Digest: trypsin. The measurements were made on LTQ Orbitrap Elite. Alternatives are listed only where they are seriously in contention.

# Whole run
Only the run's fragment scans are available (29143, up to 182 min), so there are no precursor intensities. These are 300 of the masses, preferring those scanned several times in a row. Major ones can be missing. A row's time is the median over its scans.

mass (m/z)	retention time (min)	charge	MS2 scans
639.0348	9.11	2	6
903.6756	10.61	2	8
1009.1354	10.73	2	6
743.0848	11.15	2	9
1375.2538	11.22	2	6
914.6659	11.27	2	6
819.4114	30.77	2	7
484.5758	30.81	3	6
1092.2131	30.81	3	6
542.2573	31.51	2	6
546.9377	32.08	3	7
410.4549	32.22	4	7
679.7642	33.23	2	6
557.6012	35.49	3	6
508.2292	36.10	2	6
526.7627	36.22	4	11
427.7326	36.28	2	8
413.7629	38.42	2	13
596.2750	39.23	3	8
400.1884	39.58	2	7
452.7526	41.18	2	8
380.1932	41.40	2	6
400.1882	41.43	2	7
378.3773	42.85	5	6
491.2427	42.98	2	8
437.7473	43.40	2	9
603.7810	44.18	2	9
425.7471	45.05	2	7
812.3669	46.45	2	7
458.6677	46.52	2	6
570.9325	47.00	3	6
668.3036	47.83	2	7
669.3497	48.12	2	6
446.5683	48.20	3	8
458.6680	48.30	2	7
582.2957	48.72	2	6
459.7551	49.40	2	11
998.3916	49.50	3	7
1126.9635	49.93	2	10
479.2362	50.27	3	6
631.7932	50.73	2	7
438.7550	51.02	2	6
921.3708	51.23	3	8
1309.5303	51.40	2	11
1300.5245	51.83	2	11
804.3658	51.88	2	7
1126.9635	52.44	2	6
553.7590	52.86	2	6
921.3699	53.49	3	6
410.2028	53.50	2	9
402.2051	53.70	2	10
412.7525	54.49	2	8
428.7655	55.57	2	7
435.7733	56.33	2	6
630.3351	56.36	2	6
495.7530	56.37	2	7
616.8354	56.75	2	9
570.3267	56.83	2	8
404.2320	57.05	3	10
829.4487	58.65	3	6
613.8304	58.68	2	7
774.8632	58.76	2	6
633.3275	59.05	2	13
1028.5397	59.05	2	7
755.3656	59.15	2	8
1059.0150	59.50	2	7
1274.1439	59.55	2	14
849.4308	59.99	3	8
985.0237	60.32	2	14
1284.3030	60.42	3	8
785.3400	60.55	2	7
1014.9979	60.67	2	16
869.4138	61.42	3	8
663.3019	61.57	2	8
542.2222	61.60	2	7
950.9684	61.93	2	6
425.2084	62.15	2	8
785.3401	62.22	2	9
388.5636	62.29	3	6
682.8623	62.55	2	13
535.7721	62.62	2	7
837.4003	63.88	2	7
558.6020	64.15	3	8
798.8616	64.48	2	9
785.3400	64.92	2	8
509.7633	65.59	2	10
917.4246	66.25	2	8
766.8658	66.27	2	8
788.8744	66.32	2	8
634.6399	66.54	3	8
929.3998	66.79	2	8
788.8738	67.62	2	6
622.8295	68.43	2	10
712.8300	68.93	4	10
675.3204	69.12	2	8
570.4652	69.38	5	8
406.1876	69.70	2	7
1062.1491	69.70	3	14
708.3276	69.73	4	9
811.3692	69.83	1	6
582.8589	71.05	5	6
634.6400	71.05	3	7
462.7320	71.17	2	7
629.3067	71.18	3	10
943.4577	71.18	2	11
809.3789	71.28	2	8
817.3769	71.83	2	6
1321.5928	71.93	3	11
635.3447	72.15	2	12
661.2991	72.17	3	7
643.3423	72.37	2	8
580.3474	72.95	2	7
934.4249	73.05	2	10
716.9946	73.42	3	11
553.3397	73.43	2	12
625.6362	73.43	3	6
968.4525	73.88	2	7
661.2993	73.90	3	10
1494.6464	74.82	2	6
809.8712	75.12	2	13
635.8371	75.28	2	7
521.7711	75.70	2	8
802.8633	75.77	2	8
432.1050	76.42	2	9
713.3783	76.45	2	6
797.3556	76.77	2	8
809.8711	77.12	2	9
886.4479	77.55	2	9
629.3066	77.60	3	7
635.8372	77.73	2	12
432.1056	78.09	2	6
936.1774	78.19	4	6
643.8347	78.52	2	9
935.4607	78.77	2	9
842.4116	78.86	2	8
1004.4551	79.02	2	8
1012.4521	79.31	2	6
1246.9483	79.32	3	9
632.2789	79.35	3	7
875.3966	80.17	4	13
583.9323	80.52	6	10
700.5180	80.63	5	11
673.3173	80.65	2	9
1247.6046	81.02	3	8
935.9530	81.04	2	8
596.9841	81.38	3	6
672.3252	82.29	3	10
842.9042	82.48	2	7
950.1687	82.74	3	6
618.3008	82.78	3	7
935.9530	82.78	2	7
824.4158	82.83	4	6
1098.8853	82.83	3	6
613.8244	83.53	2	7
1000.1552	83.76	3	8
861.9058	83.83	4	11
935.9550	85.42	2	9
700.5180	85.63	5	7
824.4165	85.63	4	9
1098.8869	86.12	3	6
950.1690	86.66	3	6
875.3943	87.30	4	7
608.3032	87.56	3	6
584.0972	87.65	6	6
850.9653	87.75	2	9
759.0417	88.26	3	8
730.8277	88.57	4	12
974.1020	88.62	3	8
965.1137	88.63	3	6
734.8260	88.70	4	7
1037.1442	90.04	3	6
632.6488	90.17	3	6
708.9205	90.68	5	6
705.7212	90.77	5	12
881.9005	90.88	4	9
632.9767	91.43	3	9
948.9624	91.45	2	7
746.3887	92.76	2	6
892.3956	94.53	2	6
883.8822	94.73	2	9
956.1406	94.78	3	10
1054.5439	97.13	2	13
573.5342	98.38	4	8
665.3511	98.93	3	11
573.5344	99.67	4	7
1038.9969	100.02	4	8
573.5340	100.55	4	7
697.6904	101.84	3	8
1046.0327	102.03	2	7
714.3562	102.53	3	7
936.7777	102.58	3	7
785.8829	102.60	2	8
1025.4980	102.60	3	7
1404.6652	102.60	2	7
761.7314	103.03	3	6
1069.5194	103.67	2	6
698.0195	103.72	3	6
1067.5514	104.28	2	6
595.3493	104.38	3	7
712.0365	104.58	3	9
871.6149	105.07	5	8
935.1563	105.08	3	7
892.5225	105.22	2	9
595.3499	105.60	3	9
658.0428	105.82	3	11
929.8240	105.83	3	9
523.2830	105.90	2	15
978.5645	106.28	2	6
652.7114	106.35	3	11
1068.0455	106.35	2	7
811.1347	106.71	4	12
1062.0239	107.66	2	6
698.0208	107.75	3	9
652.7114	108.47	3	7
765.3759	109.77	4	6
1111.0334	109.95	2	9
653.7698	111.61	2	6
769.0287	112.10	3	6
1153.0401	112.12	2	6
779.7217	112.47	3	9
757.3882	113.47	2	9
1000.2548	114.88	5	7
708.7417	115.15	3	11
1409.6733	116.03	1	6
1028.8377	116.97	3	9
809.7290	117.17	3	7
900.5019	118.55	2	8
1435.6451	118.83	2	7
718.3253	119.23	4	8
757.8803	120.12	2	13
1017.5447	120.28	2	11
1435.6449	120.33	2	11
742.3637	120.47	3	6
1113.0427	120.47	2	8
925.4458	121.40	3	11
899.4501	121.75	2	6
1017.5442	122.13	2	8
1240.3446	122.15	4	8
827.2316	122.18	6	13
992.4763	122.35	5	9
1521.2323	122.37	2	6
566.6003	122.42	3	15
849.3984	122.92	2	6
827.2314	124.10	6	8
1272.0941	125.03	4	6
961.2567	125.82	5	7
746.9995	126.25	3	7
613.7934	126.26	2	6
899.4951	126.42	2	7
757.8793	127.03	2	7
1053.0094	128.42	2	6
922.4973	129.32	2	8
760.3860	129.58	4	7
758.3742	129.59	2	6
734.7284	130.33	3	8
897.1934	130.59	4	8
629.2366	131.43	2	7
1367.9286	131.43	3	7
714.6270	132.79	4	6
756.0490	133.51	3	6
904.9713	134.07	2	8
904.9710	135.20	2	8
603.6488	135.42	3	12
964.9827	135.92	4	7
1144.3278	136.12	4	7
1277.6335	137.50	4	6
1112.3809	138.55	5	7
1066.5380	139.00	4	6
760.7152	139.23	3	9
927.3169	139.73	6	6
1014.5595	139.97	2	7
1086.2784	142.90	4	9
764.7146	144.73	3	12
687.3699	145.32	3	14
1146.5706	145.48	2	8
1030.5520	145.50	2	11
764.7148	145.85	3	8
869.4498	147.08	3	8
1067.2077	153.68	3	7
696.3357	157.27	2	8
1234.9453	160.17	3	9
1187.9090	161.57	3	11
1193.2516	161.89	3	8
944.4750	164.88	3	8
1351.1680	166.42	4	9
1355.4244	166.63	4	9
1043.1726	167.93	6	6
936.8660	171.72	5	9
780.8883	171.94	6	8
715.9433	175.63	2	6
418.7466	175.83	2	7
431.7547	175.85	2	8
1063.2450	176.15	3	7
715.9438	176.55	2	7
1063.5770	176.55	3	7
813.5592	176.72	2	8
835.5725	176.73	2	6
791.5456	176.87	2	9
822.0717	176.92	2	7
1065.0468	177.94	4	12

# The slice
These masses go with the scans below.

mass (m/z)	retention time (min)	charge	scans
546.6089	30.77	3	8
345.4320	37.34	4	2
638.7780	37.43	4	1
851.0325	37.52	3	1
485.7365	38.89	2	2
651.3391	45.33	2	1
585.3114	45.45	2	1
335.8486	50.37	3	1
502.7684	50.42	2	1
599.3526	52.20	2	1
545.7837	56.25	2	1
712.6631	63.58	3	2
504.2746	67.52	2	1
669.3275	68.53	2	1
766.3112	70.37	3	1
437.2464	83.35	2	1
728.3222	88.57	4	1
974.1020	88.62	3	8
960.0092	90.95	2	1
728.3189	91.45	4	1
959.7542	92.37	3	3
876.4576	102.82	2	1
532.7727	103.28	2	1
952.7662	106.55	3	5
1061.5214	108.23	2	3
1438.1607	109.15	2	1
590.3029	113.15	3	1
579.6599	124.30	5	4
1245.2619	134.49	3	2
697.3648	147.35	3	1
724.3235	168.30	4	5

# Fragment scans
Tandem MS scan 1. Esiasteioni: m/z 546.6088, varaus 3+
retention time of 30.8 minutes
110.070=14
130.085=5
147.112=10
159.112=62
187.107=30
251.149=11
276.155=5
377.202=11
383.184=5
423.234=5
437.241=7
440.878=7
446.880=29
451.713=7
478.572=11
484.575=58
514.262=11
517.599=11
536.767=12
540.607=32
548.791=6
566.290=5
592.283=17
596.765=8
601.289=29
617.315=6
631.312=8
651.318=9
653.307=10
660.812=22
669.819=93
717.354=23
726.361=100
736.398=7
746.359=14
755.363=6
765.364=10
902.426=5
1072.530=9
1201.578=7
Interpretation: SVLHEGLHNHHTEK (almost certain)
Labelled peaks:
110.070=14 immonium H
130.085=5 y1-NH3
147.112=10 y1
159.112=62 a2
187.107=30 b2
251.149=11 int(LH)
276.155=5 y2
377.202=11 y3
383.184=5 y6++
423.234=5 ?
437.241=7 ?
440.878=7 ?
446.880=29 y11+++
451.713=7 y7++
478.572=11 ?
484.575=58 y12+++
514.262=11 y4
517.599=11 y13+++
536.767=12 y9++
540.607=32 precursor-H2O+++
548.791=6 ?
566.290=5 b5
592.283=17 y10-H2O++
596.765=8 ?
601.289=29 y10++
617.315=6 ?
631.312=8 b11++
651.318=9 y5
653.307=10 ?
660.812=22 y11-H2O++
669.819=93 y11++
717.354=23 y12-H2O++
726.361=100 y12++
736.398=7 b7
746.359=14 b13++
755.363=6 ?
765.364=10 y6
902.426=5 y7
1072.530=9 y9
1201.578=7 y10

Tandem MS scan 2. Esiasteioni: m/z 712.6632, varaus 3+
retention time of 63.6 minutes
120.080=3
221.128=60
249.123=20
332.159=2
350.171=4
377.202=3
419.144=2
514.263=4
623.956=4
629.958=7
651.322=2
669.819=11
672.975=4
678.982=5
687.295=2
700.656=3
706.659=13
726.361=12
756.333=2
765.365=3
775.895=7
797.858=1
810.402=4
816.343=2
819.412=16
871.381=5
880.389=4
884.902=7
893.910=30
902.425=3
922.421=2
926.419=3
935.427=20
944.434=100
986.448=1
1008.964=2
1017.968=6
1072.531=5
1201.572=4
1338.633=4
Compared with scan 1, the neutral mass is about 498.16 Da heavier. Shared peaks include scan 1's y4, y5, y6, y7, y9, y10, y11++ and y12++. Shifted by that mass, divided by the ion's charge: that scan's b11++ to 880.39 (b15++ here).
Interpretation: TFTC[Methylthio]SVLHEGLHNHHTEK (almost certain)
Labelled peaks:
120.080=3 immonium F
221.128=60 a2
249.123=20 b2
332.159=2 b3-H2O
350.171=4 b3
377.202=3 y3
419.144=2 ?
514.263=4 y4
623.956=4 ?
629.958=7 y16+++
651.322=2 y5
669.819=11 y11++
672.975=4 ?
678.982=5 y17+++
687.295=2 ?
700.656=3 ?
706.659=13 precursor-H2O+++
726.361=12 y12++
756.333=2 ?
765.365=3 y6
775.895=7 y13++
797.858=1 ?
810.402=4 y14-H2O++
816.343=2 ?
819.412=16 y14++
871.381=5 b15-H2O++
880.389=4 b15++
884.902=7 y15-H2O++
893.910=30 y15++
902.425=3 y7
922.421=2 ?
926.419=3 ?
935.427=20 ?
944.434=100 y16++
986.448=1 ?
1008.964=2 y17-H2O++
1017.968=6 y17++
1072.531=5 y9
1201.572=4 y10
1338.633=4 y11

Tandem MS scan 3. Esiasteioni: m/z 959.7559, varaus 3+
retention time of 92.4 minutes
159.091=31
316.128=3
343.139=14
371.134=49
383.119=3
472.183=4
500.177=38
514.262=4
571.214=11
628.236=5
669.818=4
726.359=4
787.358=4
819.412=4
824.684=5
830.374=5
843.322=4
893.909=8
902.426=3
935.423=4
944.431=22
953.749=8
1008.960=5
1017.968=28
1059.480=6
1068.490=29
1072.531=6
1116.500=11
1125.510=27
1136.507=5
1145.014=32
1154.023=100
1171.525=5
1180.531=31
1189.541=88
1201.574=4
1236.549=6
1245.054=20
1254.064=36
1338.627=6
Relative to scan 2, the neutral mass is about 741.28 Da heavier. Shared peaks include that scan's y10, y11, y11++, y12++, y14++, y15++, y16++ and y17++.
Interpretation: SN[Ammonia-loss]WEAGNTFTC[Methylthio]SVLHEGLHNHHTEK (more likely than not)
Labelled peaks:
159.091=31 immonium W
316.128=3 int(WE)
343.139=14 a3
371.134=49 b3
383.119=3 ?
472.183=4 a4
500.177=38 b4
514.262=4 y4
571.214=11 b5
628.236=5 b6
669.818=4 y11++
726.359=4 y12++
787.358=4 ?
819.412=4 y14++
824.684=5 ?
830.374=5 ?
843.322=4 b8
893.909=8 y15++
902.426=3 y7
935.423=4 y16-H2O++
944.431=22 y16++
953.749=8 precursor-H2O+++
1008.960=5 y17-H2O++
1017.968=28 y17++
1059.480=6 y18-H2O++
1068.490=29 y18++
1072.531=6 y9
1116.500=11 y19-H2O++
1125.510=27 y19++
1136.507=5 ?
1145.014=32 y20-H2O++
1154.023=100 y20++
1171.525=5 ?
1180.531=31 y21-H2O++
1189.541=88 y21++
1201.574=4 y10
1236.549=6 ?
1245.054=20 y22-H2O++
1254.064=36 y22++
1338.627=6 y11

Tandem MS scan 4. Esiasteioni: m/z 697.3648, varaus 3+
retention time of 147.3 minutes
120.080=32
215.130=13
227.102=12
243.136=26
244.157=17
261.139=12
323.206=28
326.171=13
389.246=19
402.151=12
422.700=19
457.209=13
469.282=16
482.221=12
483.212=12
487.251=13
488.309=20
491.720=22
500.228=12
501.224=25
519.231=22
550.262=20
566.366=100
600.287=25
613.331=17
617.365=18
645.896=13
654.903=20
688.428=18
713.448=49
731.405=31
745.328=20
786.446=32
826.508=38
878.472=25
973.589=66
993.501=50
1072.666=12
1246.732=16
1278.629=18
Interpretation: IEIEDLVDGLDFNEVLTR (highly likely)
Labelled peaks:
120.080=32 immonium F
215.130=13 ?
227.102=12 ?
243.136=26 b2
244.157=17 ?
261.139=12 ?
323.206=28 ?
326.171=13 ?
389.246=19 y3
402.151=12 ?
422.700=19 ?
457.209=13 ?
469.282=16 ?
482.221=12 ?
483.212=12 ?
487.251=13 ?
488.309=20 ?
491.720=22 ?
500.228=12 ?
501.224=25 ?
519.231=22 ?
550.262=20 ?
566.366=100 ?
600.287=25 b5
613.331=17 ?
617.365=18 y5
645.896=13 ?
654.903=20 ?
688.428=18 ?
713.448=49 ?
731.405=31 y6
745.328=20 ?
786.446=32 ?
826.508=38 ?
878.472=25 y7
973.589=66 ?
993.501=50 y8
1072.666=12 ?
1246.732=16 ?
1278.629=18 y11

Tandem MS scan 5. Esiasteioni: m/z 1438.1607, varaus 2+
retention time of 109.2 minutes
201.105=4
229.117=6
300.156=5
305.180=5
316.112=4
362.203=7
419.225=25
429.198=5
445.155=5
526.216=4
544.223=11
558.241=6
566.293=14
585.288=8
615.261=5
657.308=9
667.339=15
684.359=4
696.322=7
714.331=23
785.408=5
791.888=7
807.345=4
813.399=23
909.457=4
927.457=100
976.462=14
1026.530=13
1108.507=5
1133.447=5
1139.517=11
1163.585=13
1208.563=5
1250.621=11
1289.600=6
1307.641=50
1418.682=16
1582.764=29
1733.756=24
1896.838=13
Interpretation: VEAEDLGVYFC[Methylthio]SQ[Deamidated]VTHVPWTFGGGTK with an M+1 precursor (more likely than not); VEAEDLGVYFC[Methylthio]SQVTHVPWTFGGGTK with an M+2 precursor (less likely)
The 1 Da shift has two readings: isotope or deamidation.
Labelled peaks for the leading candidate:
201.105=4 ?
229.117=6 b2
300.156=5 b3
305.180=5 y3
316.112=4 int(AED)
362.203=7 y4
419.225=25 y5
429.198=5 b4
445.155=5 int(EAED)
526.216=4 b5-H2O
544.223=11 b5
558.241=6 ?
566.293=14 y6
585.288=8 ?
615.261=5 ?
657.308=9 b6
667.339=15 y7
684.359=4 ?
696.322=7 b7-H2O
714.331=23 b7
785.408=5 a8
791.888=7 ?
807.345=4 ?
813.399=23 b8
909.457=4 ?
927.457=100 ?
976.462=14 b9
1026.530=13 ?
1108.507=5 ?
1133.447=5 ?
1139.517=11 ?
1163.585=13 ?
1208.563=5 ?
1250.621=11 ?
1289.600=6 ?
1307.641=50 ?
1418.682=16 ?
1582.764=29 ?
1733.756=24 ?
1896.838=13 ?

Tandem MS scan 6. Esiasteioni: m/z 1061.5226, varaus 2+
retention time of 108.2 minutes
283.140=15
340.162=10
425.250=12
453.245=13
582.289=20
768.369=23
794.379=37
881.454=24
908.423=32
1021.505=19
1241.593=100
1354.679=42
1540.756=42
Interpretation: PGQGLEWIGYINPYNDGTK (highly likely)
Labelled peaks:
283.140=15 b3
340.162=10 b4
425.250=12 a5
453.245=13 b5
582.289=20 b6
768.369=23 b7
794.379=37 y7
881.454=24 b8
908.423=32 y8
1021.505=19 y9
1241.593=100 y11
1354.679=42 y12
1540.756=42 y13

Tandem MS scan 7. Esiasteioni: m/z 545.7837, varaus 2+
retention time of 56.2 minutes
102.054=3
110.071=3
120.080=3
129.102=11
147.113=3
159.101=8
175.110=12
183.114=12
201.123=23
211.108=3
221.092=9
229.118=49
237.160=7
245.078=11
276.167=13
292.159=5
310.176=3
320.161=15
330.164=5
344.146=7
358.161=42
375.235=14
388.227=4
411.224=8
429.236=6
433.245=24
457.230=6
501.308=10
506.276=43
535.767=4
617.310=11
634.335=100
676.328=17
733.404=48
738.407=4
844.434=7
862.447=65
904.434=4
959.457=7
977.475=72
Interpretation: LDEVQMVTR (almost certain)
Labelled peaks:
102.054=3 immonium E
110.071=3 ?
120.080=3 ?
129.102=11 ?
147.113=3 ?
159.101=8 ?
175.110=12 ?
183.114=12 ?
201.123=23 a2
211.108=3 b2-H2O
221.092=9 ?
229.118=49 b2
237.160=7 ?
245.078=11 int(DE)
276.167=13 y2
292.159=5 ?
310.176=3 ?
320.161=15 ?
330.164=5 a3
344.146=7 int(DEV)
358.161=42 b3
375.235=14 y3
388.227=4 ?
411.224=8 ?
429.236=6 a4
433.245=24 ?
457.230=6 b4
501.308=10 ?
506.276=43 y4
535.767=4 ?
617.310=11 y5-NH3
634.335=100 y5
676.328=17 ?
733.404=48 y6
738.407=4 ?
844.434=7 y7-H2O
862.447=65 y7
904.434=4 ?
959.457=7 y8-H2O
977.475=72 y8

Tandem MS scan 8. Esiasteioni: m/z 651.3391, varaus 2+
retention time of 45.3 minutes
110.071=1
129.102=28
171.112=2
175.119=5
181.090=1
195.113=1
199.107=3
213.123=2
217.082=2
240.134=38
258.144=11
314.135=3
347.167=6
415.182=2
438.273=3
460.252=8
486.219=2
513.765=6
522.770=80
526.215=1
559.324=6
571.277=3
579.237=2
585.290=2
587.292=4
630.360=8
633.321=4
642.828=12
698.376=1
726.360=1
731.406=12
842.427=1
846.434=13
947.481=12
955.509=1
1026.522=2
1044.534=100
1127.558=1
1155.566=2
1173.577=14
Interpretation: KEPTDTAVLGDR (almost certain)
Labelled peaks:
110.071=1 ?
129.102=28 ?
171.112=2 int(AV)
175.119=5 y1
181.090=1 ?
195.113=1 ?
199.107=3 int(PT)
213.123=2 ?
217.082=2 int(TD)
240.134=38 b2-H2O
258.144=11 b2
314.135=3 int(PTD)
347.167=6 y3
415.182=2 int(PTDT)
438.273=3 ?
460.252=8 y4
486.219=2 int(PTDTA)
513.765=6 y10-H2O++
522.770=80 y10++
526.215=1 ?
559.324=6 y5
571.277=3 b5
579.237=2 ?
585.290=2 int(PTDTAV)
587.292=4 y11++
630.360=8 y6
633.321=4 ?
642.828=12 precursor-NH3++
698.376=1 ?
726.360=1 ?
731.406=12 y7
842.427=1 b8
846.434=13 y8
947.481=12 y9
955.509=1 b9
1026.522=2 y10-H2O
1044.534=100 y10
1127.558=1 b11
1155.566=2 y11-H2O
1173.577=14 y11

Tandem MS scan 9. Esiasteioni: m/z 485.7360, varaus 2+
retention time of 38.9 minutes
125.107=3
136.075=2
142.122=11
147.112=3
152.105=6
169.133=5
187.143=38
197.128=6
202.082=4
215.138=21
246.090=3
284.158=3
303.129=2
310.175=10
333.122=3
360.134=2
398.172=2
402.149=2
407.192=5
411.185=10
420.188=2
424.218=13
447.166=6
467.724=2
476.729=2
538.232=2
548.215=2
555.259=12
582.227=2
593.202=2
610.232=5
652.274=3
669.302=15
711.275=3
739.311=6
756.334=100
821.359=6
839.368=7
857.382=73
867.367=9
Interpretation: LTSNMNYK (almost certain)
Labelled peaks:
125.107=3 ?
136.075=2 immonium Y
142.122=11 ?
147.112=3 y1
152.105=6 ?
169.133=5 ?
187.143=38 a2
197.128=6 b2-H2O
202.082=4 int(SN)
215.138=21 b2
246.090=3 int(NM)
284.158=3 b3-H2O
303.129=2 int(TSN)
310.175=10 y2
333.122=3 int(SNM)
360.134=2 int(NMN)
398.172=2 ?
402.149=2 ?
407.192=5 y3-NH3
411.185=10 ?
420.188=2 y7-H2O++
424.218=13 y3
447.166=6 int(SNMN)
467.724=2 ?
476.729=2 precursor-H2O++
538.232=2 y4-NH3
548.215=2 ?
555.259=12 y4
582.227=2 ?
593.202=2 ?
610.232=5 ?
652.274=3 y5-NH3
669.302=15 y5
711.275=3 ?
739.311=6 y6-NH3
756.334=100 y6
821.359=6 ?
839.368=7 y7-H2O
857.382=73 y7
867.367=9 ?

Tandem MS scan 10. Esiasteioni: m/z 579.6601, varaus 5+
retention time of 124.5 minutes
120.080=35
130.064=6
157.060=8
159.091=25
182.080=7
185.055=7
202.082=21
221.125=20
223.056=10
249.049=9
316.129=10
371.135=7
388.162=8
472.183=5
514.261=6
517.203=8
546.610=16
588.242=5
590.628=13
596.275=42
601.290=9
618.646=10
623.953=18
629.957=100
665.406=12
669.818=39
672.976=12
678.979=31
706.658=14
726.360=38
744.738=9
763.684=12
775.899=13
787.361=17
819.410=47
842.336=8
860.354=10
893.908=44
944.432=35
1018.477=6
Compared with scan 2, this peptide measures about 758.30 Da heavier. The peaks in common include that scan's y11++, y12++, y13++, y14++, y15++, y16++, y16+++ and y17+++.
Interpretation: SNWEAGNTFTC[Methylthio]SVLHEGLHNHHTEK (almost certain)
Labelled peaks:
120.080=35 immonium F
130.064=6 ?
157.060=8 ?
159.091=25 immonium W
182.080=7 ?
185.055=7 b2-NH3
202.082=21 b2
221.125=20 ?
223.056=10 ?
249.049=9 ?
316.129=10 int(WE)
371.135=7 b3-NH3
388.162=8 b3
472.183=5 ?
514.261=6 y4
517.203=8 b4
546.610=16 y14+++
588.242=5 b5
590.628=13 ?
596.275=42 y15+++
601.290=9 y10++
618.646=10 ?
623.953=18 ?
629.957=100 y16+++
665.406=12 ?
669.818=39 y11++
672.976=12 ?
678.979=31 y17+++
706.658=14 ?
726.360=38 y12++
744.738=9 ?
763.684=12 ?
775.899=13 y13++
787.361=17 ?
819.410=47 y14++
842.336=8 b8-H2O
860.354=10 b8
893.908=44 y15++
944.432=35 y16++
1018.477=6 ?

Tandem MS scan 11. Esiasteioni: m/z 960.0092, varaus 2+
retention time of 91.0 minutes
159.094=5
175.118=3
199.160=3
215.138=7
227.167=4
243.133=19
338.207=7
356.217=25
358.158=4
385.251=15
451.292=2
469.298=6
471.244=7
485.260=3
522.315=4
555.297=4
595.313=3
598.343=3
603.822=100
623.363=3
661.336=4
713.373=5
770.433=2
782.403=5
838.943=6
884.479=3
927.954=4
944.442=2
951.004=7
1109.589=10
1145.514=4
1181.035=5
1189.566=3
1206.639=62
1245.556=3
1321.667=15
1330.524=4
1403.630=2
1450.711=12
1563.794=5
Interpretation: EILLEDPPQNM[Oxidation]VHPLR with an M+2 precursor (more likely than not)
Labelled peaks:
159.094=5 ?
175.118=3 y1
199.160=3 ?
215.138=7 a2
227.167=4 ?
243.133=19 b2
338.207=7 b3-H2O
356.217=25 b3
358.158=4 int(LED)
385.251=15 y3
451.292=2 b4-H2O
469.298=6 b4
471.244=7 int(LLED)
485.260=3 ?
522.315=4 y4
555.297=4 ?
595.313=3 ?
598.343=3 b5
603.822=100 ?
623.363=3 ?
661.336=4 ?
713.373=5 b6
770.433=2 ?
782.403=5 ?
838.943=6 ?
884.479=3 ?
927.954=4 ?
944.442=2 ?
951.004=7 ?
1109.589=10 ?
1145.514=4 ?
1181.035=5 ?
1189.566=3 ?
1206.639=62 ?
1245.556=3 ?
1321.667=15 ?
1330.524=4 ?
1403.630=2 ?
1450.711=12 ?
1563.794=5 ?

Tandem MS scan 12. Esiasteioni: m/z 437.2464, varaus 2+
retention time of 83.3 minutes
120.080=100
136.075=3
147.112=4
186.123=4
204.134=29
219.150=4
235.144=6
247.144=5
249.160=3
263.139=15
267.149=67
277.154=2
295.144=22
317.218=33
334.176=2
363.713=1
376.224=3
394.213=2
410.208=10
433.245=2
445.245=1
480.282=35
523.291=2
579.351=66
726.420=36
Interpretation: FFVYLGK (almost certain)
Labelled peaks:
120.080=100 immonium F
136.075=3 immonium Y
147.112=4 y1
186.123=4 y2-H2O
204.134=29 y2
219.150=4 int(FV-CO)
235.144=6 int(VY-CO)
247.144=5 int(FV)
249.160=3 int(YL-CO)
263.139=15 int(VY)
267.149=67 a2
277.154=2 int(YL)
295.144=22 b2
317.218=33 y3
334.176=2 int(YLG)
363.713=1 y6++
376.224=3 int(VYL)
394.213=2 b3
410.208=10 int(FVY)
433.245=2 int(VYLG)
445.245=1 ?
480.282=35 y4
523.291=2 int(FVYL)
579.351=66 y5
726.420=36 y6

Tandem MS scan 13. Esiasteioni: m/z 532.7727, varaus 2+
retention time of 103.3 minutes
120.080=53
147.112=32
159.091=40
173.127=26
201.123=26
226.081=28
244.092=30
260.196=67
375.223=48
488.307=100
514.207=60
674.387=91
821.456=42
Interpretation: ENFWLDIK (almost certain)
Labelled peaks:
120.080=53 immonium F
147.112=32 y1
159.091=40 immonium W
173.127=26 ?
201.123=26 ?
226.081=28 b2-H2O
244.092=30 b2
260.196=67 y2
375.223=48 y3
488.307=100 y4
514.207=60 ?
674.387=91 y5
821.456=42 y6

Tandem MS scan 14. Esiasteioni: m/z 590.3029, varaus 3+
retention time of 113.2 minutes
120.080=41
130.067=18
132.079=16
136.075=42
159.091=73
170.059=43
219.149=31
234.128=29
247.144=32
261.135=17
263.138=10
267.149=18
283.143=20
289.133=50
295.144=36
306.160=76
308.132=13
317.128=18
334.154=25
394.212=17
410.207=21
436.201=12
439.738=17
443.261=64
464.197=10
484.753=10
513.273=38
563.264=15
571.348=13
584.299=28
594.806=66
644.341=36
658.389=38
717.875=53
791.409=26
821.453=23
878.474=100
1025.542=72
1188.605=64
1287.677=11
Interpretation: WFFVYFGYSKPQAK with an M+1 precursor (almost certain)
Labelled peaks:
120.080=41 immonium F
130.067=18 ?
132.079=16 ?
136.075=42 immonium Y
159.091=73 immonium W
170.059=43 ?
219.149=31 int(FV-CO)
234.128=29 ?
247.144=32 int(FV)
261.135=17 ?
263.138=10 int(VY)
267.149=18 int(FF-CO)
283.143=20 ?
289.133=50 ?
295.144=36 int(FF)
306.160=76 a2
308.132=13 ?
317.128=18 ?
334.154=25 b2
394.212=17 int(FFV)
410.207=21 int(FVY)
436.201=12 ?
439.738=17 y8++
443.261=64 y4
464.197=10 ?
484.753=10 ?
513.273=38 y9++
563.264=15 ?
571.348=13 ?
584.299=28 precursor-NH3+++
594.806=66 y10++
644.341=36 y11++
658.389=38 y6
717.875=53 y12++
791.409=26 y13++
821.453=23 y7
878.474=100 y8
1025.542=72 y9
1188.605=64 y10
1287.677=11 y11

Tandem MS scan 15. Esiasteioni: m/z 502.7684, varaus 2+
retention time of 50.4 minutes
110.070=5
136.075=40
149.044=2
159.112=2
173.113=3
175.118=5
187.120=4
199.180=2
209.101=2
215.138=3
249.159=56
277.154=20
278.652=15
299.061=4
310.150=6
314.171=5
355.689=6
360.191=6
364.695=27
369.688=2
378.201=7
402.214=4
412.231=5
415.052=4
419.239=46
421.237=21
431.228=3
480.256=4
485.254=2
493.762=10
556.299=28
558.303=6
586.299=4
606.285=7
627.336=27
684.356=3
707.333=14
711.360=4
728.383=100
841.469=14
Interpretation: YLTAHPFR (almost certain)
Labelled peaks:
110.070=5 immonium H
136.075=40 immonium Y
149.044=2 ?
159.112=2 ?
173.113=3 ?
175.118=5 y1
187.120=4 ?
199.180=2 ?
209.101=2 int(AH)
215.138=3 int(LT)
249.159=56 a2
277.154=20 b2
278.652=15 y4++
299.061=4 ?
310.150=6 int(TAH)
314.171=5 y5++
355.689=6 y6-H2O++
360.191=6 b3-H2O
364.695=27 y6++
369.688=2 ?
378.201=7 b3
402.214=4 y3-NH3
412.231=5 y7-H2O++
415.052=4 ?
419.239=46 y3
421.237=21 y7++
431.228=3 b4-H2O
480.256=4 ?
485.254=2 ?
493.762=10 precursor-H2O++
556.299=28 y4
558.303=6 a5
586.299=4 b5
606.285=7 ?
627.336=27 y5
684.356=3 ?
707.333=14 ?
711.360=4 y6-NH3
728.383=100 y6
841.469=14 y7

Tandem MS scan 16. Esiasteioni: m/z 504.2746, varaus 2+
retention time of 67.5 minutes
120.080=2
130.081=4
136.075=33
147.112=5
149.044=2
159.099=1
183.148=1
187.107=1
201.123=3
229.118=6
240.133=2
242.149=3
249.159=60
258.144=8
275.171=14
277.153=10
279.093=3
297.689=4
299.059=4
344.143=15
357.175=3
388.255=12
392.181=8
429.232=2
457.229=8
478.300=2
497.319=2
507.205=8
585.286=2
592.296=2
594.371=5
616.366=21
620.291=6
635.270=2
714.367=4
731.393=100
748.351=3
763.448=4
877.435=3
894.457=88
Interpretation: IYDIDLQK (almost certain)
Labelled peaks:
120.080=2 ?
130.081=4 ?
136.075=33 immonium Y
147.112=5 y1
149.044=2 ?
159.099=1 ?
183.148=1 ?
187.107=1 ?
201.123=3 int(DI-CO)
229.118=6 int(DI)
240.133=2 ?
242.149=3 int(LQ)
249.159=60 a2
258.144=8 y2-NH3
275.171=14 y2
277.153=10 b2
279.093=3 ?
297.689=4 ?
299.059=4 ?
344.143=15 int(DID)
357.175=3 int(DLQ)
388.255=12 y3
392.181=8 b3
429.232=2 ?
457.229=8 int(DIDL)
478.300=2 ?
497.319=2 ?
507.205=8 int(YDID)
585.286=2 ?
592.296=2 a5
594.371=5 ?
616.366=21 y5
620.291=6 b5
635.270=2 ?
714.367=4 y6-NH3
731.393=100 y6
748.351=3 ?
763.448=4 ?
877.435=3 y7-NH3
894.457=88 y7

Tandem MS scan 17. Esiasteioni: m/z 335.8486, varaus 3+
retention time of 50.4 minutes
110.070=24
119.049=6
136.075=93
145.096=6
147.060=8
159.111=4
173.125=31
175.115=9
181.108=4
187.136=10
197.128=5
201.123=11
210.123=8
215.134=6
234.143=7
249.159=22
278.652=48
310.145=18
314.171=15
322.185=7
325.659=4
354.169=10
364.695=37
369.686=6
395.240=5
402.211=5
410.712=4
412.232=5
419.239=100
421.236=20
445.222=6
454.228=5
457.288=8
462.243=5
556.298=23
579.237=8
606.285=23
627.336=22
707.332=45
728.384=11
Interpretation: YLTAHPFR with an M+1 precursor (almost certain)
Labelled peaks:
110.070=24 immonium H
119.049=6 ?
136.075=93 immonium Y
145.096=6 ?
147.060=8 ?
159.111=4 ?
173.125=31 ?
175.115=9 ?
181.108=4 ?
187.136=10 ?
197.128=5 ?
201.123=11 ?
210.123=8 y3++
215.134=6 ?
234.143=7 ?
249.159=22 a2
278.652=48 y4++
310.145=18 ?
314.171=15 y5++
322.185=7 y2
325.659=4 ?
354.169=10 ?
364.695=37 y6++
369.686=6 ?
395.240=5 ?
402.211=5 y3-NH3
410.712=4 ?
412.232=5 y7-H2O++
419.239=100 y3
421.236=20 y7++
445.222=6 ?
454.228=5 ?
457.288=8 ?
462.243=5 ?
556.298=23 y4
579.237=8 ?
606.285=23 ?
627.336=22 y5
707.332=45 ?
728.384=11 y6

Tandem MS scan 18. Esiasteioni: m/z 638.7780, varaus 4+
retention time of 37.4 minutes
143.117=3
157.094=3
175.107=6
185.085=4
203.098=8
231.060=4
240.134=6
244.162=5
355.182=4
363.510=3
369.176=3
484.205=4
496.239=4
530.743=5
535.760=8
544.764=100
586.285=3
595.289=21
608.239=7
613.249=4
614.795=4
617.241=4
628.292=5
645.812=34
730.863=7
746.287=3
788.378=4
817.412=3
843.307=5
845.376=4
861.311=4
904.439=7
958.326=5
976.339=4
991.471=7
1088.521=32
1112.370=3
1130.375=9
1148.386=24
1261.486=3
Interpretation: EKEDEDDDDGITTPSSTDDNKPK with an M+1 precursor (almost certain)
Labelled peaks:
143.117=3 ?
157.094=3 ?
175.107=6 ?
185.085=4 ?
203.098=8 ?
231.060=4 int(DD)
240.134=6 b2-H2O
244.162=5 y2
355.182=4 ?
363.510=3 y10+++
369.176=3 b3-H2O
484.205=4 b4-H2O
496.239=4 y9++
530.743=5 ?
535.760=8 y10-H2O++
544.764=100 y10++
586.285=3 y11-H2O++
595.289=21 y11++
608.239=7 ?
613.249=4 b5-H2O
614.795=4 ?
617.241=4 ?
628.292=5 ?
645.812=34 y12++
730.863=7 y14++
746.287=3 b6
788.378=4 y15++
817.412=3 y7
843.307=5 b7-H2O
845.376=4 ?
861.311=4 b7
904.439=7 y8
958.326=5 b8-H2O
976.339=4 b8
991.471=7 y9
1088.521=32 y10
1112.370=3 ?
1130.375=9 b10-H2O
1148.386=24 b10
1261.486=3 b11

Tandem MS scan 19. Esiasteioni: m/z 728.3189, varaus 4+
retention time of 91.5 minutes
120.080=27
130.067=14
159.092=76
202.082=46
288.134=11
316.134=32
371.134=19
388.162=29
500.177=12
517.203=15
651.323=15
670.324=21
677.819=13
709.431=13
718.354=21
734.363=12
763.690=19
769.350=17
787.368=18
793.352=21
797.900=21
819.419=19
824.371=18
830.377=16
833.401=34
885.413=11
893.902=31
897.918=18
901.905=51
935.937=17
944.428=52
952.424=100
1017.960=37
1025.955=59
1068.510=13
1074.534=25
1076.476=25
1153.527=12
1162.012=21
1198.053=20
Interpretation: SNWEAGNTFTC[Methylthio]SVLH[Oxidation]EGLHNHHTEK (less likely); SNWEAGNTFTC[Methylthio]SVLHEGLH[Oxidation]NHHTEK (less likely)
These differ only in where the modification sits.
Labelled peaks for the leading candidate:
120.080=27 immonium F
130.067=14 y2-NH3++
159.092=76 immonium W
202.082=46 b2
288.134=11 ?
316.134=32 ?
371.134=19 b3-NH3
388.162=29 b3
500.177=12 b4-NH3
517.203=15 b4
651.323=15 y5
670.324=21 ?
677.819=13 y11++
709.431=13 ?
718.354=21 ?
734.363=12 y12++
763.690=19 ?
769.350=17 ?
787.368=18 ?
793.352=21 ?
797.900=21 ?
819.419=19 ?
824.371=18 ?
830.377=16 ?
833.401=34 ?
885.413=11 y7-NH3
893.902=31 ?
897.918=18 ?
901.905=51 y15++
935.937=17 ?
944.428=52 ?
952.424=100 y16++
1017.960=37 ?
1025.955=59 y17++
1068.510=13 ?
1074.534=25 ?
1076.476=25 y18++
1153.527=12 y20-NH3++
1162.012=21 y20++
1198.053=20 ?

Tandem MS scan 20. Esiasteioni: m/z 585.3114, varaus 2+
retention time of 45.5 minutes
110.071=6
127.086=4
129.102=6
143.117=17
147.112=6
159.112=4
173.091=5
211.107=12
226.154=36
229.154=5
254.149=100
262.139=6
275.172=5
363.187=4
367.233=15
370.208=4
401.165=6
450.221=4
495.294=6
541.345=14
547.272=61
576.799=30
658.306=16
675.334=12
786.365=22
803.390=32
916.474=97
Interpretation: [Delta:H(2)C(2)]-VQIQQPSTDK (highly likely)
Labelled peaks:
110.071=6 ?
127.086=4 ?
129.102=6 y1-H2O
143.117=17 ?
147.112=6 y1
159.112=4 ?
173.091=5 ?
211.107=12 ?
226.154=36 a2
229.154=5 ?
254.149=100 b2
262.139=6 y2
275.172=5 ?
363.187=4 y3
367.233=15 b3
370.208=4 int(QIQ)
401.165=6 int(PSTD)
450.221=4 y4
495.294=6 b4
541.345=14 ?
547.272=61 y5
576.799=30 precursor-NH3++
658.306=16 y6-NH3
675.334=12 y6
786.365=22 y7-NH3
803.390=32 y7
916.474=97 y8

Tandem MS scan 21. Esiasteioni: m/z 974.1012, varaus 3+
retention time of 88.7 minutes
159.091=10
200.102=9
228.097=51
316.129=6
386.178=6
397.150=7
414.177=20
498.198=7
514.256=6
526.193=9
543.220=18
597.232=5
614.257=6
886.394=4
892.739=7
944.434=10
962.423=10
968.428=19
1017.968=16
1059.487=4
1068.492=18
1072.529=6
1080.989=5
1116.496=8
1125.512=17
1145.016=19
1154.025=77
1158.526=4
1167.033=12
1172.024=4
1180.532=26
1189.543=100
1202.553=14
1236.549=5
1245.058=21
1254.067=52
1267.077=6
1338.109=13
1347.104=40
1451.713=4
Interpretation: no confident match

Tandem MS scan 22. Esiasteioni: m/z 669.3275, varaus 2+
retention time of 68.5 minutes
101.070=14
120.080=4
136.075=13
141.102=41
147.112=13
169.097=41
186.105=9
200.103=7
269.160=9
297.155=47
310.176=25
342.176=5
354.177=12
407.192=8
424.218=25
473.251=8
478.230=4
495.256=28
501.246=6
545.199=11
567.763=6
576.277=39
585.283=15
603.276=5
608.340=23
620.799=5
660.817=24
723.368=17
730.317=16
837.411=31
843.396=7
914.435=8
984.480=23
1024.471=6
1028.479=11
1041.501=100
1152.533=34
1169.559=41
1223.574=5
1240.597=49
Interpretation: PAQGFNDLANYK (almost certain)
Labelled peaks:
101.070=14 immonium Q
120.080=4 immonium F
136.075=13 immonium Y
141.102=41 a2
147.112=13 y1
169.097=41 b2
186.105=9 ?
200.103=7 int(AQ)
269.160=9 a3
297.155=47 b3
310.176=25 y2
342.176=5 ?
354.177=12 b4
407.192=8 y3-NH3
424.218=25 y3
473.251=8 a5
478.230=4 y4-NH3
495.256=28 y4
501.246=6 b5
545.199=11 ?
567.763=6 ?
576.277=39 y10-H2O++
585.283=15 y10++
603.276=5 ?
608.340=23 y5
620.799=5 y11++
660.817=24 precursor-NH3++
723.368=17 y6
730.317=16 b7
837.411=31 y7
843.396=7 b8
914.435=8 b9
984.480=23 y8
1024.471=6 y9-NH3
1028.479=11 b10
1041.501=100 y9
1152.533=34 y10-NH3
1169.559=41 y10
1223.574=5 y11-NH3
1240.597=49 y11

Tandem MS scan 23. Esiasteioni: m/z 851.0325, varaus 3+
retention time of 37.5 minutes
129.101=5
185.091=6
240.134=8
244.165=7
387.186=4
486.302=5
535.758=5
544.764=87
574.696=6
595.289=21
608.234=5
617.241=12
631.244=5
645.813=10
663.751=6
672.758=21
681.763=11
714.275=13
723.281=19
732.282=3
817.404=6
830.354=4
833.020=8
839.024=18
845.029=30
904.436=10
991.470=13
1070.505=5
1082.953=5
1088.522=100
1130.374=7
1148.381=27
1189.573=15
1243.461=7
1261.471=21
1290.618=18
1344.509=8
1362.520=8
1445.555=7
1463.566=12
Interpretation: EKEDEDDDDGITTPSSTDDNKPK (highly likely)
Labelled peaks:
129.101=5 y1-H2O
185.091=6 b3-H2O++
240.134=8 b2-H2O
244.165=7 y2
387.186=4 b3
486.302=5 y4
535.758=5 y10-H2O++
544.764=87 y10++
574.696=6 b10++
595.289=21 y11++
608.234=5 ?
617.241=12 ?
631.244=5 b11++
645.813=10 y12++
663.751=6 ?
672.758=21 b12-H2O++
681.763=11 b12++
714.275=13 ?
723.281=19 b13-H2O++
732.282=3 b13++
817.404=6 y7
830.354=4 ?
833.020=8 ?
839.024=18 ?
845.029=30 precursor-H2O+++
904.436=10 y8
991.470=13 y9
1070.505=5 y10-H2O
1082.953=5 y20++
1088.522=100 y10
1130.374=7 b10-H2O
1148.381=27 b10
1189.573=15 y11
1243.461=7 b11-H2O
1261.471=21 b11
1290.618=18 y12
1344.509=8 b12-H2O
1362.520=8 b12
1445.555=7 b13-H2O
1463.566=12 b13

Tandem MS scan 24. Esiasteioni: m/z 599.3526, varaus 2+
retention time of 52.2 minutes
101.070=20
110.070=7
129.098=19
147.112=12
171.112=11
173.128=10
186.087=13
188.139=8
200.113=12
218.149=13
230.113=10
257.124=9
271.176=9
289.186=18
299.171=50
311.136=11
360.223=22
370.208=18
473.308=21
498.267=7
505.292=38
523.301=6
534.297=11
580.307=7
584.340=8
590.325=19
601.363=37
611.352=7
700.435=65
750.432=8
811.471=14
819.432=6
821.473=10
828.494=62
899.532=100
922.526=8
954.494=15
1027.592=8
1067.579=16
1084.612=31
Interpretation: LGQAQVQLAAAK (almost certain)
Labelled peaks:
101.070=20 immonium Q
110.070=7 ?
129.098=19 ?
147.112=12 y1
171.112=11 b2
173.128=10 ?
186.087=13 int(GQ)
188.139=8 ?
200.113=12 ?
218.149=13 y2
230.113=10 ?
257.124=9 int(GQA)
271.176=9 a3
289.186=18 y3
299.171=50 b3
311.136=11 ?
360.223=22 y4
370.208=18 b4
473.308=21 y5
498.267=7 b5
505.292=38 ?
523.301=6 ?
534.297=11 y11-NH3++
580.307=7 b6-NH3
584.340=8 y6-NH3
590.325=19 ?
601.363=37 y6
611.352=7 ?
700.435=65 y7
750.432=8 ?
811.471=14 y8-NH3
819.432=6 ?
821.473=10 ?
828.494=62 y8
899.532=100 y9
922.526=8 ?
954.494=15 ?
1027.592=8 y10
1067.579=16 y11-NH3
1084.612=31 y11

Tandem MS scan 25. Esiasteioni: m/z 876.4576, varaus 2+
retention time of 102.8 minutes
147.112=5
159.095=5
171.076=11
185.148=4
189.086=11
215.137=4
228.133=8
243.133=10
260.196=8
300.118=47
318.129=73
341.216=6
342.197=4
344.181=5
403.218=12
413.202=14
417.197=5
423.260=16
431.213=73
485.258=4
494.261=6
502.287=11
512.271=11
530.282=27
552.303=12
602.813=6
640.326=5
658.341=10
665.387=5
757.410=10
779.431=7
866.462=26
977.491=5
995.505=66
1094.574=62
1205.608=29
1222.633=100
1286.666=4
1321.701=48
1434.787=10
Interpretation: STELVQVESNLEYLK (almost certain)
Labelled peaks:
147.112=5 y1
159.095=5 ?
171.076=11 b2-H2O
185.148=4 ?
189.086=11 b2
215.137=4 int(EL-CO)
228.133=8 int(VQ)
243.133=10 int(EL)
260.196=8 y2
300.118=47 b3-H2O
318.129=73 b3
341.216=6 int(LVQ)
342.197=4 ?
344.181=5 int(TEL)
403.218=12 a4
413.202=14 b4-H2O
417.197=5 ?
423.260=16 y3
431.213=73 b4
485.258=4 ?
494.261=6 ?
502.287=11 a5
512.271=11 b5-H2O
530.282=27 b5
552.303=12 y4
602.813=6 y10-H2O++
640.326=5 b6-H2O
658.341=10 b6
665.387=5 y5
757.410=10 b7
779.431=7 y6
866.462=26 y7
977.491=5 y8-H2O
995.505=66 y8
1094.574=62 y9
1205.608=29 y10-NH3
1222.633=100 y10
1286.666=4 ?
1321.701=48 y11
1434.787=10 y12

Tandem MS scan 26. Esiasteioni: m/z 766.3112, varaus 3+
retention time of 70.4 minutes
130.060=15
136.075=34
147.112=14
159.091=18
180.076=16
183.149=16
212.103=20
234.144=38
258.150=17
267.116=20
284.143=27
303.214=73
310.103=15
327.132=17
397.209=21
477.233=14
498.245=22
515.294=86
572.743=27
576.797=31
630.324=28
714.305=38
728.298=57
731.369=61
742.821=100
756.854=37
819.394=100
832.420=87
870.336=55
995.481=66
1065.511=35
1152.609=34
Interpretation: NPDNDEQGPWC[Methylthio]YTTDPDKR (almost certain)
Labelled peaks:
130.060=15 ?
136.075=34 immonium Y
147.112=14 ?
159.091=18 immonium W
180.076=16 ?
183.149=16 ?
212.103=20 b2
234.144=38 ?
258.150=17 y4++
267.116=20 ?
284.143=27 int(PW)
303.214=73 y2
310.103=15 b3-NH3
327.132=17 b3
397.209=21 ?
477.233=14 ?
498.245=22 y8++
515.294=86 y4
572.743=27 y9++
576.797=31 ?
630.324=28 y5
714.305=38 y11++
728.298=57 y18+++
731.369=61 y6
742.821=100 y12++
756.854=37 ?
819.394=100 ?
832.420=87 y7
870.336=55 b8
995.481=66 y8
1065.511=35 ?
1152.609=34 ?

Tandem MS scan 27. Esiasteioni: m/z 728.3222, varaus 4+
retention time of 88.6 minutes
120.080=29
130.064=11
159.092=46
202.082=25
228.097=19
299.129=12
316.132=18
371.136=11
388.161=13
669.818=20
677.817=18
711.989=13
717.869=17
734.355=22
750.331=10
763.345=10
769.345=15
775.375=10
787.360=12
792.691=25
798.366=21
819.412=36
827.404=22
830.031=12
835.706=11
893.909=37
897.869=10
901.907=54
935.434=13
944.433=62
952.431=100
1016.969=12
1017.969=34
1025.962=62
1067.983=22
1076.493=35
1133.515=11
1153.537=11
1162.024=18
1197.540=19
Interpretation: SNWEAGNTFTC[Methylthio]SVLHEGLHNH[Oxidation]HTEK (less likely); SNWEAGNTFTC[Methylthio]SVLHEGLHNHH[Oxidation]TEK (less likely); SNWEAGNTFTC[Methylthio]SVLH[Oxidation]EGLHNHHTEK (less likely); SNWEAGNTFTC[Methylthio]SVLHEGLH[Oxidation]NHHTEK (less likely)
These differ only in where the modification sits.
Labelled peaks for the leading candidate:
120.080=29 immonium F
130.064=11 ?
159.092=46 immonium W
202.082=25 b2
228.097=19 ?
299.129=12 ?
316.132=18 int(WE)
371.136=11 b3-NH3
388.161=13 b3
669.818=20 ?
677.817=18 y11++
711.989=13 ?
717.869=17 ?
734.355=22 y12++
750.331=10 ?
763.345=10 y6-H2O
769.345=15 ?
775.375=10 y13-NH3++
787.360=12 ?
792.691=25 ?
798.366=21 ?
819.412=36 ?
827.404=22 y14++
830.031=12 ?
835.706=11 ?
893.909=37 ?
897.869=10 ?
901.907=54 y15++
935.434=13 ?
944.433=62 ?
952.431=100 y16++
1016.969=12 y17-H2O++
1017.969=34 ?
1025.962=62 y17++
1067.983=22 y18-NH3++
1076.493=35 y18++
1133.515=11 y19++
1153.537=11 ?
1162.024=18 y20++
1197.540=19 y21++

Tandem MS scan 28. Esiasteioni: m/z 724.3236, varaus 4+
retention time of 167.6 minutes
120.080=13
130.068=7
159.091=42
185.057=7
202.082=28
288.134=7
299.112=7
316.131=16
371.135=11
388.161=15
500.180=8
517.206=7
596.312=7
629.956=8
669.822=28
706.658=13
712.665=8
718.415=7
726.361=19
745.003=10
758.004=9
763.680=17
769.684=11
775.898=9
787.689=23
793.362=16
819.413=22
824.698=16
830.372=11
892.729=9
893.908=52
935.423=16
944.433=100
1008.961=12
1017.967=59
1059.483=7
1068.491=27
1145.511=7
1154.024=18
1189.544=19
Same neutral mass as scan 10, in a different charge state, but 43 min later. Recurring here: that scan's b4, y11++, y12++, y13++, y14++, y15++, y16++ and y16+++.
Interpretation: SNWEAGNTFTC[Methylthio]SVLHEGLHNHHTEK (almost certain)
Labelled peaks:
120.080=13 immonium F
130.068=7 y2-NH3++
159.091=42 immonium W
185.057=7 b2-NH3
202.082=28 b2
288.134=7 int(WE-CO)
299.112=7 ?
316.131=16 int(WE)
371.135=11 b3-NH3
388.161=15 b3
500.180=8 b4-NH3
517.206=7 b4
596.312=7 ?
629.956=8 y16+++
669.822=28 y11++
706.658=13 ?
712.665=8 y18+++
718.415=7 ?
726.361=19 y12++
745.003=10 ?
758.004=9 ?
763.680=17 ?
769.684=11 y20+++
775.898=9 y13++
787.689=23 ?
793.362=16 y21+++
819.413=22 y14++
824.698=16 ?
830.372=11 ?
892.729=9 ?
893.908=52 y15++
935.423=16 y16-H2O++
944.433=100 y16++
1008.961=12 y17-H2O++
1017.967=59 y17++
1059.483=7 y18-H2O++
1068.491=27 y18++
1145.511=7 y20-NH3++
1154.024=18 y20++
1189.544=19 y21++

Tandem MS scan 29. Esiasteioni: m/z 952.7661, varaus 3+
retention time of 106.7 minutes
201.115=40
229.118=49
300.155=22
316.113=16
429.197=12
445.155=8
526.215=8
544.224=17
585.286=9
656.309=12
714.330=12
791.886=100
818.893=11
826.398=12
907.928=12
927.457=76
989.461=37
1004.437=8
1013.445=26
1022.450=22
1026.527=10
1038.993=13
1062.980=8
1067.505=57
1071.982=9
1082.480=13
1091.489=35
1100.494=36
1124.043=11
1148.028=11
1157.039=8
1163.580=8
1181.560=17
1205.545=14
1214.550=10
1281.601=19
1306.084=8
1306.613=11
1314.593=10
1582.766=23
Interpretation: not identified

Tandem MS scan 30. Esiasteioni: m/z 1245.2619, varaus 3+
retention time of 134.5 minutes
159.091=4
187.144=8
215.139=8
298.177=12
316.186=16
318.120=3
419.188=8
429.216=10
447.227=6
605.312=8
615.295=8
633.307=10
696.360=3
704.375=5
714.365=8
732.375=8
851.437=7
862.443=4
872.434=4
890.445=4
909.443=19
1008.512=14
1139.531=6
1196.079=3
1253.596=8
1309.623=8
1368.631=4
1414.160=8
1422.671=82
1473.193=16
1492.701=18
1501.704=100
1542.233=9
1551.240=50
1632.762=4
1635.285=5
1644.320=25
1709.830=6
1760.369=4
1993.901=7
Interpretation: TLTMWVGTPEGGILHFPTYTYEN[Deamidated]MVGGGNANLYK with an M+1 precursor (less likely); TLTMWVGTPEGGILHFPTYTYENMVGGGNAN[Deamidated]LYK with an M+1 precursor (less likely); TLTMWVGTPEGGILHFPTYTYENMVGGGN[Deamidated]ANLYK with an M+1 precursor (less likely)
Labelled peaks for the leading candidate:
159.091=4 immonium W
187.144=8 a2
215.139=8 b2
298.177=12 b3-H2O
316.186=16 b3
318.120=3 ?
419.188=8 ?
429.216=10 b4-H2O
447.227=6 b4
605.312=8 a5
615.295=8 b5-H2O
633.307=10 b5
696.360=3 ?
704.375=5 a6
714.365=8 b6-H2O
732.375=8 b6
851.437=7 ?
862.443=4 ?
872.434=4 b8-H2O
890.445=4 b8
909.443=19 ?
1008.512=14 ?
1139.531=6 ?
1196.079=3 ?
1253.596=8 ?
1309.623=8 ?
1368.631=4 ?
1414.160=8 ?
1422.671=82 ?
1473.193=16 ?
1492.701=18 y28-NH3++
1501.704=100 ?
1542.233=9 y29-NH3++
1551.240=50 ?
1632.762=4 ?
1635.285=5 ?
1644.320=25 ?
1709.830=6 ?
1760.369=4 ?
1993.901=7 ?

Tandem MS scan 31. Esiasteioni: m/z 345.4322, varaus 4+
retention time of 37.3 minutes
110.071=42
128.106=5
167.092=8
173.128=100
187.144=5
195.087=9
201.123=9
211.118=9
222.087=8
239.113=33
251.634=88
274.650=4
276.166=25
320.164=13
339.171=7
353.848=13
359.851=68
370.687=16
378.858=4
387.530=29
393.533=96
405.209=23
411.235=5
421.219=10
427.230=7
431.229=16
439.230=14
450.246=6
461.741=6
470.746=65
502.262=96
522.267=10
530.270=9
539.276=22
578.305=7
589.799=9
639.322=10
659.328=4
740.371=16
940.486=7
Interpretation: SITHSITHPETR (almost certain)
Labelled peaks:
110.071=42 immonium H
128.106=5 ?
167.092=8 ?
173.128=100 a2
187.144=5 ?
195.087=9 ?
201.123=9 b2
211.118=9 int(TH-CO)
222.087=8 ?
239.113=33 int(TH)
251.634=88 y4++
274.650=4 ?
276.166=25 y2
320.164=13 y5++
339.171=7 ?
353.848=13 ?
359.851=68 y9+++
370.687=16 y6++
378.858=4 ?
387.530=29 ?
393.533=96 y10+++
405.209=23 y3
411.235=5 a4
421.219=10 b4-H2O
427.230=7 y7++
431.229=16 y11+++
439.230=14 b4
450.246=6 ?
461.741=6 y8-H2O++
470.746=65 y8++
502.262=96 y4
522.267=10 ?
530.270=9 y9-H2O++
539.276=22 y9++
578.305=7 ?
589.799=9 y10++
639.322=10 y5
659.328=4 ?
740.371=16 y6
940.486=7 y8

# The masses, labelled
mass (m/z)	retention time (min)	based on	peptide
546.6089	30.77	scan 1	SVLHEGLHNHHTEK
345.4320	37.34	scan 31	SITHSITHPETR
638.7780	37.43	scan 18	EKEDEDDDDGITTPSSTDDNKPK with an M+1 precursor
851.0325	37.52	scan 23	EKEDEDDDDGITTPSSTDDNKPK
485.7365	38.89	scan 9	LTSNMNYK
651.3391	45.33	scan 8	KEPTDTAVLGDR
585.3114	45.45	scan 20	[Delta:H(2)C(2)]-VQIQQPSTDK
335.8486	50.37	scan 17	YLTAHPFR with an M+1 precursor
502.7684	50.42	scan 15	YLTAHPFR
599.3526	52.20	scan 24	LGQAQVQLAAAK
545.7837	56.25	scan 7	LDEVQMVTR
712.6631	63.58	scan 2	TFTC[Methylthio]SVLHEGLHNHHTEK
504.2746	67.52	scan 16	IYDIDLQK
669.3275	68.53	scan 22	PAQGFNDLANYK
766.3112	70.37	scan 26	NPDNDEQGPWC[Methylthio]YTTDPDKR
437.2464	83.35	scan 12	FFVYLGK
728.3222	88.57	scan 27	SNWEAGNTFTC[Methylthio]SVLHEGLHNH[Oxidation]HTEK (only a guess)
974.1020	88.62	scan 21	no label
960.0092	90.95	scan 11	EILLEDPPQNM[Oxidation]VHPLR with an M+2 precursor (uncertain)
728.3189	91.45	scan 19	SNWEAGNTFTC[Methylthio]SVLH[Oxidation]EGLHNHHTEK (only a guess)
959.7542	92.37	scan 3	SN[Ammonia-loss]WEAGNTFTC[Methylthio]SVLHEGLHNHHTEK (uncertain)
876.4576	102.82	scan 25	STELVQVESNLEYLK
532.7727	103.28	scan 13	ENFWLDIK
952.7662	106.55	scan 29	no label
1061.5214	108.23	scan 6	PGQGLEWIGYINPYNDGTK
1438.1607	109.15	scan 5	VEAEDLGVYFC[Methylthio]SQ[Deamidated]VTHVPWTFGGGTK with an M+1 precursor (uncertain)
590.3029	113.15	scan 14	WFFVYFGYSKPQAK with an M+1 precursor
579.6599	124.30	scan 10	SNWEAGNTFTC[Methylthio]SVLHEGLHNHHTEK
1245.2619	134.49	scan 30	TLTMWVGTPEGGILHFPTYTYEN[Deamidated]MVGGGNANLYK with an M+1 precursor (only a guess)
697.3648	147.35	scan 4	IEIEDLVDGLDFNEVLTR
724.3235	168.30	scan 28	SNWEAGNTFTC[Methylthio]SVLHEGLHNHHTEK